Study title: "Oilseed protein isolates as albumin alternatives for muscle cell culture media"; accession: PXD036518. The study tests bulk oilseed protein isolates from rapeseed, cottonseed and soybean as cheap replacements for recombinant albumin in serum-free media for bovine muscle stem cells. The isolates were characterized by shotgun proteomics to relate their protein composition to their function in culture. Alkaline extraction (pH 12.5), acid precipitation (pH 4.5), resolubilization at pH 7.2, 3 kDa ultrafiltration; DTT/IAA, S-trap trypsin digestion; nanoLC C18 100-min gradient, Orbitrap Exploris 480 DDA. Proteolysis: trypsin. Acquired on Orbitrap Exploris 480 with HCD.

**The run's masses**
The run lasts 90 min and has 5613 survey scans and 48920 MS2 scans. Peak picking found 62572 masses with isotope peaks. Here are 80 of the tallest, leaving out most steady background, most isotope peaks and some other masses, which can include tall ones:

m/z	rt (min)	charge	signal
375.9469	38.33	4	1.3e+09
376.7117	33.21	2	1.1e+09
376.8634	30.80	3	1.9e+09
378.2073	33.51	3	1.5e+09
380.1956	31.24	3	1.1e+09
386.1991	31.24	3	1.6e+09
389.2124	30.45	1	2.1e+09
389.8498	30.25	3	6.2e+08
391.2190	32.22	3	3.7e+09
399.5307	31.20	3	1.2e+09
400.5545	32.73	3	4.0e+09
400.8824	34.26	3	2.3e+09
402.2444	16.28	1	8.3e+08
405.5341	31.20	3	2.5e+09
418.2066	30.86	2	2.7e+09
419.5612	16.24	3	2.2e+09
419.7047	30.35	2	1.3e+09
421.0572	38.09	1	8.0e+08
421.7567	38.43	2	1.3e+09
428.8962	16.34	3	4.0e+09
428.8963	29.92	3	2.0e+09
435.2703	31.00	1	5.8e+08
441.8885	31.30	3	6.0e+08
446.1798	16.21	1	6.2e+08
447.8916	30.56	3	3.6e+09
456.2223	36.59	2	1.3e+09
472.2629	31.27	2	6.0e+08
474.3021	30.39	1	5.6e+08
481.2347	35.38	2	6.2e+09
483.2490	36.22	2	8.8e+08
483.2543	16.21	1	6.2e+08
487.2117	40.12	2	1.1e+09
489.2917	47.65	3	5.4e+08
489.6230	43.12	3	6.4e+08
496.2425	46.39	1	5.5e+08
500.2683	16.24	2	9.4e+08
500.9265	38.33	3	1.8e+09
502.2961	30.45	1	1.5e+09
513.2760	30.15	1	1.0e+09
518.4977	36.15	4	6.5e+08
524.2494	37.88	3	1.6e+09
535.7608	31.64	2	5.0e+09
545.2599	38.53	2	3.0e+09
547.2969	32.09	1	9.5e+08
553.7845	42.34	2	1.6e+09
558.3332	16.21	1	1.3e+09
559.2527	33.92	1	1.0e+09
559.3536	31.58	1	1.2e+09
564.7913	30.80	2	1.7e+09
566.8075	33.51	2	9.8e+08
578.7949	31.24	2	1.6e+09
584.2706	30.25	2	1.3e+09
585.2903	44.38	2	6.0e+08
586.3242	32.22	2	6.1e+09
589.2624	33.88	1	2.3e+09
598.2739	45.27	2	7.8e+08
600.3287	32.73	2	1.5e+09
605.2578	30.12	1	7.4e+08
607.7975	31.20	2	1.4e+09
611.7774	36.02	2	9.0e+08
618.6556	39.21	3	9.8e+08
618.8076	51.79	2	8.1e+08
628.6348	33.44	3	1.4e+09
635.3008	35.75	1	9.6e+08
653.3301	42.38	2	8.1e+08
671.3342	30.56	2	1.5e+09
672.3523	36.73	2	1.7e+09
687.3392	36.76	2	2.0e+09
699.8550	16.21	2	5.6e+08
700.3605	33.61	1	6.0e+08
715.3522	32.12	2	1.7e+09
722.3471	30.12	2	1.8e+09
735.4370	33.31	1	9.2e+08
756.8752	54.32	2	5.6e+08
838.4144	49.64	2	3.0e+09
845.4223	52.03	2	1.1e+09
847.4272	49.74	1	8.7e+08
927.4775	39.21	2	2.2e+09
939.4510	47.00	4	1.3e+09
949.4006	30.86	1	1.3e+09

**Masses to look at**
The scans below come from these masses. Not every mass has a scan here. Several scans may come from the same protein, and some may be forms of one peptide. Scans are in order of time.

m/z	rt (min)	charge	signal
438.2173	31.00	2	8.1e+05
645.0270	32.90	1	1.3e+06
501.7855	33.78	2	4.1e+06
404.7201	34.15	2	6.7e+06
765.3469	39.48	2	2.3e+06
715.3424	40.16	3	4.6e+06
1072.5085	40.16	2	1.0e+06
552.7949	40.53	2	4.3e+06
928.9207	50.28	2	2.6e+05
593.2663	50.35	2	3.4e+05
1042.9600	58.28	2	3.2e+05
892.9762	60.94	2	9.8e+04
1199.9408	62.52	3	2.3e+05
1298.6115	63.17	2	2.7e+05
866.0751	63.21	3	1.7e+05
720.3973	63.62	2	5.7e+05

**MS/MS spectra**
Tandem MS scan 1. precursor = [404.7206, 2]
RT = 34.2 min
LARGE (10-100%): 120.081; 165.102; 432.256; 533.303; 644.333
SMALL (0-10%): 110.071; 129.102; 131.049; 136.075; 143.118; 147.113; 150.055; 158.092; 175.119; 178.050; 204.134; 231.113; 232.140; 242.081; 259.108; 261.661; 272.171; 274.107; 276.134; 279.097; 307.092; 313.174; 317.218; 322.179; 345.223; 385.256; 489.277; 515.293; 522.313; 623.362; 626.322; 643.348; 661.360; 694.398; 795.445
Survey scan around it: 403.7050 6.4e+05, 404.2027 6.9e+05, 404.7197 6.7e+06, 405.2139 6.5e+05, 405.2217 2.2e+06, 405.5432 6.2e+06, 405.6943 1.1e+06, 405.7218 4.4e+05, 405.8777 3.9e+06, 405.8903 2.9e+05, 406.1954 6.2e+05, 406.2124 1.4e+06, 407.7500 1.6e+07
Best match: FQTSIGR (almost certain)
From: hypothetical protein (BnaA08g01740D, A0A078I6M0)
Ions assigned:
Imm-F 120.08
y1-17 158.09
y1 175.12
y2 232.14
b2-17 259.11
b2 276.13
y6-18^2+ 322.18
y3 345.22
y4 432.26
y5-18 515.29
y5 533.30
y6-18 643.35
y6-17 644.33
y6 661.36

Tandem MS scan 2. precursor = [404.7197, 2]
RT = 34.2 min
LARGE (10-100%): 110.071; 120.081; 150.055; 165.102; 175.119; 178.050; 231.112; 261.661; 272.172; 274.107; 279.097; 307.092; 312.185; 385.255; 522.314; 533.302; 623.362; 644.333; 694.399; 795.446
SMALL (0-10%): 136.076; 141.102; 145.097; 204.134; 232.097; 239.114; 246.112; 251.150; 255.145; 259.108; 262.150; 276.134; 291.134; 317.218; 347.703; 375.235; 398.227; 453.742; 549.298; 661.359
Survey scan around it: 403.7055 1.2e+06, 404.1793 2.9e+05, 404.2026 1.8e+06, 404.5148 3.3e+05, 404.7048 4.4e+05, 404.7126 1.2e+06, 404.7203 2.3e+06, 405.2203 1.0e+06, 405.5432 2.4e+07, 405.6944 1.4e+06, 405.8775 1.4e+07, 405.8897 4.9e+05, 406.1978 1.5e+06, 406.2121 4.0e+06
Same precursor as scan 1 and at about the same time. Shared peaks include scan 1's b2, y1, y5 and y6.
Best match: FQTSIGR (highly likely)
From: hypothetical protein (BnaA08g01740D, A0A078I6M0)
Ions assigned:
Imm-F 120.08
y1 175.12
b2-17 259.11
b2 276.13
y5 533.30
y6-17 644.33
y6 661.36

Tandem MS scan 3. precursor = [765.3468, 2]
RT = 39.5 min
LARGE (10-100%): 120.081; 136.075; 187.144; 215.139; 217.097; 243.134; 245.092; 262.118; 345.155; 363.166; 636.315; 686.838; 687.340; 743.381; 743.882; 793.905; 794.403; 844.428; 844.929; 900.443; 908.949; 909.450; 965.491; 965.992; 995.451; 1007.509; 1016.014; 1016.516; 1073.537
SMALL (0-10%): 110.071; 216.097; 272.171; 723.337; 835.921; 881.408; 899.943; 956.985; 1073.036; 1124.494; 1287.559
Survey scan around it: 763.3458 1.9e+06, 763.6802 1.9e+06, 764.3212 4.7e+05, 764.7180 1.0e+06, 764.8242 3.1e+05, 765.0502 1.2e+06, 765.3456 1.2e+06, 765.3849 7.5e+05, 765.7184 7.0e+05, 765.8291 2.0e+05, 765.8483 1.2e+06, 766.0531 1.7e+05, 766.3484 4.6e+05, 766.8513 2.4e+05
Best match: IEYENSAGNFETR (highly likely)
From: hypothetical protein (BnaA08g01740D, A0A078I6M0)
Ions assigned:
Imm-F 120.08
Imm-Y 136.08
a2 215.14
b2 243.13
y6 723.34
y8 881.41
y9 995.45
y10 1124.49
y11 1287.56

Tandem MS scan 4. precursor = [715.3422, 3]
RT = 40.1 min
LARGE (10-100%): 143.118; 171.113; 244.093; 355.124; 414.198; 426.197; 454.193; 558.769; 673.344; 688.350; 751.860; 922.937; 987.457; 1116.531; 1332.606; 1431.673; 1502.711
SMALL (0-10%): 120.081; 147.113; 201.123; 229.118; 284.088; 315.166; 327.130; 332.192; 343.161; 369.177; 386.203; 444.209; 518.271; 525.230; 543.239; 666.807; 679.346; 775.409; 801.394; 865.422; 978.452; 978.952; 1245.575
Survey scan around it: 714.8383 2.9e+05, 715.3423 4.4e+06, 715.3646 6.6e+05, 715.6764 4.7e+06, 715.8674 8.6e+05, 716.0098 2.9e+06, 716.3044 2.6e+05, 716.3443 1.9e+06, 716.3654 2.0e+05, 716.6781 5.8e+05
Best match: AVENGAVAVSEPEDKEWGQK as its M+1 isotope (highly likely)
From: hypothetical protein (BnaCnng38880D, A0A078J684)
Ions assigned:
a2 143.12
y1 147.11
b2 171.11
int. VE-28 201.12
int. VE 229.12
int. EN 244.09
y3-17 315.17
y3 332.19
int. VEN 343.16
a4 386.20
b4 414.20
b5-17 454.19
y4 518.27
b6-17 525.23
y9^2+ 558.77
y11^2+ 666.81
y13^2+ 751.86
y6 775.41
y14^2+ 801.39
y16^2+ 865.42
y18-17^2+ 978.45
y18-17^2+ isotope 978.95
y9 1116.53
y10 1245.58
y11 1332.61
y12 1431.67
y13 1502.71

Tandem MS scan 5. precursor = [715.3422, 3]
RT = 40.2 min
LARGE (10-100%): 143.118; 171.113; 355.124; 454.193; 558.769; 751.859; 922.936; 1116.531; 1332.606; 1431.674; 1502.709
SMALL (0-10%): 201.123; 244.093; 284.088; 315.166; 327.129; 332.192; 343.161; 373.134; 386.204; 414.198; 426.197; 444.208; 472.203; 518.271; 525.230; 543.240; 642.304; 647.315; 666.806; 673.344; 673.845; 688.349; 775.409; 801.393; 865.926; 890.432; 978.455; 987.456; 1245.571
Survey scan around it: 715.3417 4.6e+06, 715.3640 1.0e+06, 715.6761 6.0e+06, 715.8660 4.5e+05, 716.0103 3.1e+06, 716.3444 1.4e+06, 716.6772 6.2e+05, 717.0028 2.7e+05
Best match: AVENGAVAVSEPEDKEWGQK as its M+1 isotope (highly likely)
From: hypothetical protein (BnaCnng38880D, A0A078J684)
Ions assigned:
a2 143.12
b2 171.11
int. EN 244.09
y3-17 315.17
y3 332.19
int. VEN 343.16
a4 386.20
b4 414.20
b5-17 454.19
y4 518.27
b6-17 525.23
y9^2+ 558.77
y5 647.32
y11^2+ 666.81
y13^2+ 751.86
y6 775.41
y14^2+ 801.39
y7 890.43
y18-17^2+ 978.46
y9 1116.53
y10 1245.57
y11 1332.61
y12 1431.67
y13 1502.71

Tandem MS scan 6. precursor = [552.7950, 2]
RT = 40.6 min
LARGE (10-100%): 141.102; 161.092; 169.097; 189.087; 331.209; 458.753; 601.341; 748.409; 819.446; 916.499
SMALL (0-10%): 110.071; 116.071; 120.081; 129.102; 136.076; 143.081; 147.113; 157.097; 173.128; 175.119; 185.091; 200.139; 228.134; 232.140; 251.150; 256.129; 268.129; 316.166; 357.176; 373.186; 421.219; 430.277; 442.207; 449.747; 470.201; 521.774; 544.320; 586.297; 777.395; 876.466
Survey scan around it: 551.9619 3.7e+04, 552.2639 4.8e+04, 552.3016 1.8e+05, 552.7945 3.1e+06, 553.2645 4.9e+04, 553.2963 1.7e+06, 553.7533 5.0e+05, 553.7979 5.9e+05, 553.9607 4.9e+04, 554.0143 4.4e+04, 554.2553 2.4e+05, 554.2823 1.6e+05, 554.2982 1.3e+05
Best match: TSPAFGNVVGR (almost certain)
From: hypothetical protein (BnaA08g01740D, A0A078I6M0)
Ions assigned:
Imm-F 120.08
int. VG-28 129.10
int. PA-28 141.10
int. VG 157.10
a2 161.09
int. PA 169.10
y1 175.12
int. SP 185.09
b2 189.09
y2 232.14
int. SPA 256.13
b3-18 268.13
int. PAF 316.17
y3 331.21
b4 357.18
int. PAFG 373.19
y4 430.28
y9^2+ 458.75
y5 544.32
int. PAFGNV 586.30
y6 601.34
y7 748.41
y8 819.45
y9 916.50

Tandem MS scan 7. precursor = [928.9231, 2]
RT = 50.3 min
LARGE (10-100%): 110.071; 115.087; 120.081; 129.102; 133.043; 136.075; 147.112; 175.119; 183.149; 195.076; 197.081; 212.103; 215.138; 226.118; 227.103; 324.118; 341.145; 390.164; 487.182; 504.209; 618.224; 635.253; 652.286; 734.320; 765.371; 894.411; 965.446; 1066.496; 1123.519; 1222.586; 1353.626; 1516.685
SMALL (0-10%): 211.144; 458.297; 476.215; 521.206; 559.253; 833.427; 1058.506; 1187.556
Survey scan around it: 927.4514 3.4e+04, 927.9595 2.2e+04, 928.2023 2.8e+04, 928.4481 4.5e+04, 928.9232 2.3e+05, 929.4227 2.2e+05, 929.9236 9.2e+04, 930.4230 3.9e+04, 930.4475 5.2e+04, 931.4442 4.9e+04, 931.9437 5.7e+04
Best match: NPEYMVGTAELPGYC[+57.0215]R (almost certain)
From: procollagen-proline 4-dioxygenase (HID58_088757, A0ABQ7XX78)
Ions assigned:
Imm-C(cam) 133.04
Imm-Y 136.08
y1 175.12
int. LP-28 183.15
b2-17 195.08
int. LP 211.14
b2 212.10
int. PE 227.10
b3-17 324.12
b3 341.15
int. PEY 390.16
a4 476.22
b4-17 487.18
b4 504.21
int. PEYM 521.21
b5-17 618.22
b5 635.25
y5 652.29
b6 734.32
y6 765.37
y7 894.41
y8 965.45
y9 1066.50
y10 1123.52
y11 1222.59
y12 1353.63
y13 1516.69

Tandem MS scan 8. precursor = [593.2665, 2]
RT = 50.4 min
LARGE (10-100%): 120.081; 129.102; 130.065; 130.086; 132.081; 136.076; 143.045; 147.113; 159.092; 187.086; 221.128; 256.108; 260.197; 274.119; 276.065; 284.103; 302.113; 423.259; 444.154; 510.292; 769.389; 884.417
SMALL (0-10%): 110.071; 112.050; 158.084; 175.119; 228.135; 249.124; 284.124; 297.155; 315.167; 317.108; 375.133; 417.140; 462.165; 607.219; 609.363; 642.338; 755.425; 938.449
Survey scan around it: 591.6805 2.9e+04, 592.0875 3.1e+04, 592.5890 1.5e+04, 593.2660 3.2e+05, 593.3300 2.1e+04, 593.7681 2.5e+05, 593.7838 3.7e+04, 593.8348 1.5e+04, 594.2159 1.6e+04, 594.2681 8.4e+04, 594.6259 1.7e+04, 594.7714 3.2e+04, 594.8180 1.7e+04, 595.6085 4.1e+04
Best match: DWDC[+57.0215]VSYIK (almost certain)
From: hypothetical protein (BnaA08g01740D, A0A078I6M0)
Ions assigned:
y1-18 129.10
y1-17 130.09
Imm-Y 136.08
y1 147.11
Imm-W 159.09
y2 260.20
a2 274.12
int. DC[+57.0215] 276.07
b2-18 284.10
b2 302.11
int. DC[+57.0215]V 375.13
b3 417.14
y3 423.26
int. DC[+57.0215]VS 462.17
y4 510.29
y5 609.36
y6 769.39
y7 884.42

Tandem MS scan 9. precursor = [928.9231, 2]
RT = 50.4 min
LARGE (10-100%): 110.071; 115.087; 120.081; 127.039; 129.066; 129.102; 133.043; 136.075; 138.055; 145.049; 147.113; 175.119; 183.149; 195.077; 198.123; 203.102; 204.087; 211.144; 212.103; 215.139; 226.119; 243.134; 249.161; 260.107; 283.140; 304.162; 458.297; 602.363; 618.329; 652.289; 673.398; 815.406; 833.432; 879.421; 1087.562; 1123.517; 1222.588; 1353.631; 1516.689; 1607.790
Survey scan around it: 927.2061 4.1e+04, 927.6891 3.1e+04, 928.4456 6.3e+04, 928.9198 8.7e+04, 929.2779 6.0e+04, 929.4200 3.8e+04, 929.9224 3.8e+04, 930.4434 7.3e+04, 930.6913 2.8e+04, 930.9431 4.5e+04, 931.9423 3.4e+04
The same precursor as scan 7 and at about the same time. The peaks in common include scan 7's b2, y1, y5, y10, y11, y12 and y13.
Best match: NPEYMVGTAELPGYC[+57.0215]R (highly likely)
From: procollagen-proline 4-dioxygenase (HID58_088757, A0ABQ7XX78)
Ions assigned:
Imm-C(cam) 133.04
Imm-Y 136.08
y1 175.12
b2-17 195.08
b2 212.10
y5 652.29
y10 1123.52
y11 1222.59
y12 1353.63
y13 1516.69

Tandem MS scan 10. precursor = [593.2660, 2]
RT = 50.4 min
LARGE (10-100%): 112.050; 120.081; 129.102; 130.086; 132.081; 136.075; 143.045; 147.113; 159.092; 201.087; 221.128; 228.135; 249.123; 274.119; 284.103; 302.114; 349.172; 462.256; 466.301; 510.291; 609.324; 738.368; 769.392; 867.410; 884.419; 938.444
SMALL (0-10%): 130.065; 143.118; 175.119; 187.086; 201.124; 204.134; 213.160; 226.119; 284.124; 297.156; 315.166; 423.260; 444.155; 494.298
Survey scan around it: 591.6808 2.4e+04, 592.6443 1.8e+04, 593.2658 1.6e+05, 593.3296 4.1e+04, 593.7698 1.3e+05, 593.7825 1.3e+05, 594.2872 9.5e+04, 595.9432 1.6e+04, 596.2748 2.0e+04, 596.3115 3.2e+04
The same precursor as scan 8 and at about the same time. Shared peaks include that scan's b2, y1, y3, y4, y6 and y7.
Best match: DWDC[+57.0215]VSYIK (almost certain)
From: hypothetical protein (BnaA08g01740D, A0A078I6M0)
Ions assigned:
y1-18 129.10
y1-17 130.09
Imm-Y 136.08
y1 147.11
Imm-W 159.09
a2 274.12
b2-18 284.10
b2 302.11
y3 423.26
y4 510.29
y6 769.39
y7 884.42

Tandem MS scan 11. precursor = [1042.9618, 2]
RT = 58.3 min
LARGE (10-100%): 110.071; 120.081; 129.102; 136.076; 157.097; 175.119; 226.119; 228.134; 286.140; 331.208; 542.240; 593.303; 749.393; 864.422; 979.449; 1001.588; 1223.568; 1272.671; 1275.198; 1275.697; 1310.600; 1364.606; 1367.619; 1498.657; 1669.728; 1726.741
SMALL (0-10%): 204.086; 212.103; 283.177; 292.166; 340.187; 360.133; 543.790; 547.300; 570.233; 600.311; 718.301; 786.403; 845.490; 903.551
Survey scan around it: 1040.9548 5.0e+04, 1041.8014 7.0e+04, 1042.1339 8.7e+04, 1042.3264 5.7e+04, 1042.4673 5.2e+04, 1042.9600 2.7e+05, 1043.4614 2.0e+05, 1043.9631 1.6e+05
Best match: VGAMGGNMGSPFDDGVFDGVR (almost certain)
From: hypothetical protein (BnaA08g01740D, A0A078I6M0)
Ions assigned:
Imm-F 120.08
a2 129.10
b2 157.10
y1 175.12
b3 228.13
y3 331.21
int. MGGN 360.13
b7-17 570.23
y5 593.30
b8 718.30
y7 749.39
y8 864.42
y9 979.45
y11 1223.57
y12 1310.60
y13 1367.62
y14 1498.66
y16 1669.73
y17 1726.74

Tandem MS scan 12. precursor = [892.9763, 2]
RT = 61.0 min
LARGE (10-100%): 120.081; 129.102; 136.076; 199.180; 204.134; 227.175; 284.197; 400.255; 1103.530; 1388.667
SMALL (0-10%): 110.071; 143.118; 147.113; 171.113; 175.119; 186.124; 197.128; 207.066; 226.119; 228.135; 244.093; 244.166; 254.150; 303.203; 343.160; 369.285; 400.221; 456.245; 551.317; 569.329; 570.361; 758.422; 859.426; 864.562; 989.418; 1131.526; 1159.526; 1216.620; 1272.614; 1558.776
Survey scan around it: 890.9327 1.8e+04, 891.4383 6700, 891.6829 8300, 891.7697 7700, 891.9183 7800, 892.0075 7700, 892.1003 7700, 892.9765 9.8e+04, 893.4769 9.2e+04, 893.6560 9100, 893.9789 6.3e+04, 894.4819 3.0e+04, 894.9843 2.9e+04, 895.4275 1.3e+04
Best match: ILGLGDLGC[+57.0215]QGMGIPVGK (almost certain)
From: Malic enzyme (DARMORV10_C03P05810.1, A0A816HVR2)
Ions assigned:
y1-18 129.10
int. LG-28 143.12
y1 147.11
int. LG 171.11
y2-18 186.12
int. PV 197.13
a2 199.18
y2 204.13
b2 227.18
int. GLG 228.14
int. PVG 254.15
b3 284.20
y3 303.20
int. GLGD 343.16
y4 400.26
b6-18 551.32
b6 569.33
y6 570.36
y8 758.42
y11 1103.53
y12 1216.62
b13 1272.61
y14 1388.67
y16 1558.78

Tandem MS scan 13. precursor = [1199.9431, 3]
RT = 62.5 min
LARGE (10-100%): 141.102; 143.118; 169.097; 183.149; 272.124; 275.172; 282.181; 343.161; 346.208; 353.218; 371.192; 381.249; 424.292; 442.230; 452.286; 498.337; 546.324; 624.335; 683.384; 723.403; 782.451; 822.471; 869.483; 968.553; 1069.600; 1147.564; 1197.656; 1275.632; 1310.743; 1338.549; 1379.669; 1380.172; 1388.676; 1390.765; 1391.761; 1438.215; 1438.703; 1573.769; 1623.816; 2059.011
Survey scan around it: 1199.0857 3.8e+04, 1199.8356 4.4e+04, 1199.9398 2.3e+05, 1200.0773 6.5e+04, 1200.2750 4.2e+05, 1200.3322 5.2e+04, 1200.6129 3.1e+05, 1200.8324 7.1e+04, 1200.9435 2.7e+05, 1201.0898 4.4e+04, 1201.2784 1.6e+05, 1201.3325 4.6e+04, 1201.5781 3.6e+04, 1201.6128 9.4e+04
Best match: APIAVGDVLPDGTLSYFDADDKLQQVSVHSLAAGK (highly likely)
From: Glutaredoxin-dependent peroxiredoxin (LOC107939497, D2D300, Gossypium hirsutum)
Ions assigned:
a2 141.10
b2 169.10
int. VGD 272.12
y3 275.17
b3 282.18
int. AVGD 343.16
y4 346.21
b4 353.22
int. VGDV 371.19
int. PIAV 381.25
a5 424.29
b5 452.29
y6 546.32
b7 624.34
y7 683.38
b8 723.40
y8 782.45
y9 869.48
y10 968.55
y27^2+ 1438.22

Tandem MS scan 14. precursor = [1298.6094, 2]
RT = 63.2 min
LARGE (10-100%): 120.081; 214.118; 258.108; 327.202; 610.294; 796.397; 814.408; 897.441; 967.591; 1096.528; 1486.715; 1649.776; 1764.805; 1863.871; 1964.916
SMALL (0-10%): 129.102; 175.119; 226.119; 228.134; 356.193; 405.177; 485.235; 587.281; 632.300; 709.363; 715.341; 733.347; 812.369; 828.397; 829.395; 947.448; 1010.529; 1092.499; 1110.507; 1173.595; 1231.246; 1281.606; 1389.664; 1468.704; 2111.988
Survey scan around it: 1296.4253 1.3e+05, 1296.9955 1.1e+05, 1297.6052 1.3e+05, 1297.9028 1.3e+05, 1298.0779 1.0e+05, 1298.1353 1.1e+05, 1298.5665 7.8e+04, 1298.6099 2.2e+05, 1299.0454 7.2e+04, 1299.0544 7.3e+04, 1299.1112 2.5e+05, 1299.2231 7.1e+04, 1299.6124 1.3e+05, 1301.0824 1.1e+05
Best match: GGIQEFTVDYPSEYITSVGGSFSR (almost certain)
From: hypothetical protein (BnaA08g01740D, A0A078I6M0)
Ions assigned:
Imm-F 120.08
y1 175.12
int. VGG 214.12
b3 228.13
int. QE 258.11
b4 356.19
int. QEF 405.18
b5 485.24
y6 610.29
b6 632.30
y7 709.36
b7-18 715.34
b7 733.35
y8 796.40
b8-18 814.41
y9 897.44
b9 947.45
y10 1010.53
b10-18 1092.50
b10 1110.51
y11 1173.60
y13 1389.66
y14-18 1468.70
y14 1486.72
y15 1649.78
y16 1764.81
y17 1863.87
y18 1964.92
y19 2111.99

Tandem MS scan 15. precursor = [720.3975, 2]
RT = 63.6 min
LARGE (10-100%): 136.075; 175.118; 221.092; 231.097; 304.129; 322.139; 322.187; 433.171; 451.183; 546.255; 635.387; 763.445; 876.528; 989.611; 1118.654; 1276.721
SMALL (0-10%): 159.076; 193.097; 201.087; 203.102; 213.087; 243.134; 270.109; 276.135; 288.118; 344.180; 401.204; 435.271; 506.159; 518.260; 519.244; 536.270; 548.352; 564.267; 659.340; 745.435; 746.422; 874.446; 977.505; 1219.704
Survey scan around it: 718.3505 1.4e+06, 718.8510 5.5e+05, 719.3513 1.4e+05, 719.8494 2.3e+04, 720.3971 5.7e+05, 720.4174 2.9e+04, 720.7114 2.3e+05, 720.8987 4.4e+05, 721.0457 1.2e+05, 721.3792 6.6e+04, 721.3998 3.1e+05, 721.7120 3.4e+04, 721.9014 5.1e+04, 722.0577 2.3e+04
Best match: YGTELIQSLIFR (almost certain)
From: hypothetical protein (BnaA08g01740D, A0A078I6M0)
Ions assigned:
Imm-Y 136.08
int. GT 159.08
y1 175.12
a2 193.10
int. TE-28 203.10
int. TE-18 213.09
b2 221.09
int. TE 231.10
int. EL 243.13
int. GTE-18 270.11
int. GTE 288.12
b3-18 304.13
b3 322.14
y2 322.19
int. TEL 344.18
int. GTEL 401.20
b4-18 433.17
y3 435.27
b4 451.18
a5 536.27
b5-18 546.26
y4 548.35
b5 564.27
y5 635.39
b6-18 659.34
y6-18 745.44
y6-17 746.42
y6 763.45
y7 876.53
y8 989.61
y9 1118.65
y10 1219.70
y11 1276.72

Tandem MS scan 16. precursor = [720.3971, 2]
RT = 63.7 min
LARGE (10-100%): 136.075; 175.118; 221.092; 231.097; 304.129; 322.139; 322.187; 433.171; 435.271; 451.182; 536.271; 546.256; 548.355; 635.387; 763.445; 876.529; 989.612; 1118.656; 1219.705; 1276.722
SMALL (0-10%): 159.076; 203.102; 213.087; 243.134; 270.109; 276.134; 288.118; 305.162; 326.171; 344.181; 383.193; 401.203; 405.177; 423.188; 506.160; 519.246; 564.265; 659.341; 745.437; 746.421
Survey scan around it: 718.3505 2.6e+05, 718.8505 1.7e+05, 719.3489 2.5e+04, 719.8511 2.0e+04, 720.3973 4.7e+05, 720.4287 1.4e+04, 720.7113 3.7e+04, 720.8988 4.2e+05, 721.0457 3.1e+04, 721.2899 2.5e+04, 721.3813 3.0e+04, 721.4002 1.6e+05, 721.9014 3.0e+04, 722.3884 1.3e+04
The same precursor as scan 15 and at about the same time. The peaks in common include that scan's y4, y5, y6, y7, y8, y9, y10 and y11.
Best match: YGTELIQSLIFR (almost certain)
From: hypothetical protein (BnaA08g01740D, A0A078I6M0)
Ions assigned:
Imm-Y 136.08
int. GT 159.08
y1 175.12
int. TE-28 203.10
int. TE-18 213.09
b2 221.09
int. TE 231.10
int. EL 243.13
int. GTE-18 270.11
int. GTE 288.12
b3-18 304.13
y2-17 305.16
b3 322.14
y2 322.19
int. TEL-18 326.17
int. TEL 344.18
int. GTEL 401.20
a4 423.19
b4-18 433.17
y3 435.27
b4 451.18
a5 536.27
b5-18 546.26
y4 548.36
b5 564.27
y5 635.39
b6-18 659.34
y6-18 745.44
y6-17 746.42
y6 763.45
y7 876.53
y8 989.61
y9 1118.66
y10 1219.71
y11 1276.72

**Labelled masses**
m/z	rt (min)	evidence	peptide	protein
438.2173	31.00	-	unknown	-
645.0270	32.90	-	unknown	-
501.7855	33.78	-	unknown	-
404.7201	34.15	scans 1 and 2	FQTSIGR	hypothetical protein (A0A078I6M0)
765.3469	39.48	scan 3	IEYENSAGNFETR	hypothetical protein (A0A078I6M0)
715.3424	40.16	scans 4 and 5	AVENGAVAVSEPEDKEWGQK as its M+1 isotope	hypothetical protein (A0A078J684)
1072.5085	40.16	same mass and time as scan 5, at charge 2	AVENGAVAVSEPEDKEWGQK as its M+1 isotope	hypothetical protein (A0A078J684)
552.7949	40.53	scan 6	TSPAFGNVVGR	hypothetical protein (A0A078I6M0)
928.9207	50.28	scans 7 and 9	NPEYMVGTAELPGYC[+57.0215]R	procollagen-proline 4-dioxygenase (A0ABQ7XX78)
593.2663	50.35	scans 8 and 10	DWDC[+57.0215]VSYIK	hypothetical protein (A0A078I6M0)
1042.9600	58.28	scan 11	VGAMGGNMGSPFDDGVFDGVR	hypothetical protein (A0A078I6M0)
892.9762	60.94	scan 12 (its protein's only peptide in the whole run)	ILGLGDLGC[+57.0215]QGMGIPVGK	Malic enzyme (A0A816HVR2) (rests on one peptide)
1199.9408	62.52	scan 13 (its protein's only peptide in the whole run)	APIAVGDVLPDGTLSYFDADDKLQQVSVHSLAAGK	Glutaredoxin-dependent peroxiredoxin (D2D300) (rests on one peptide)
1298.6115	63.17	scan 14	GGIQEFTVDYPSEYITSVGGSFSR	hypothetical protein (A0A078I6M0)
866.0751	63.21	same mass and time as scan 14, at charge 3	GGIQEFTVDYPSEYITSVGGSFSR	hypothetical protein (A0A078I6M0)
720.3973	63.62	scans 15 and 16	YGTELIQSLIFR	hypothetical protein (A0A078I6M0)

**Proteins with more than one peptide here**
- Scans 1, 2, 3, 6, 8, 10, 11, 14, 15 and 16: 7 peptides of hypothetical protein (BnaA08g01740D, A0A078I6M0). These scans cover residues 8-28, 35-56, 63-86, 90-101 and 246-263 of its 385 residues.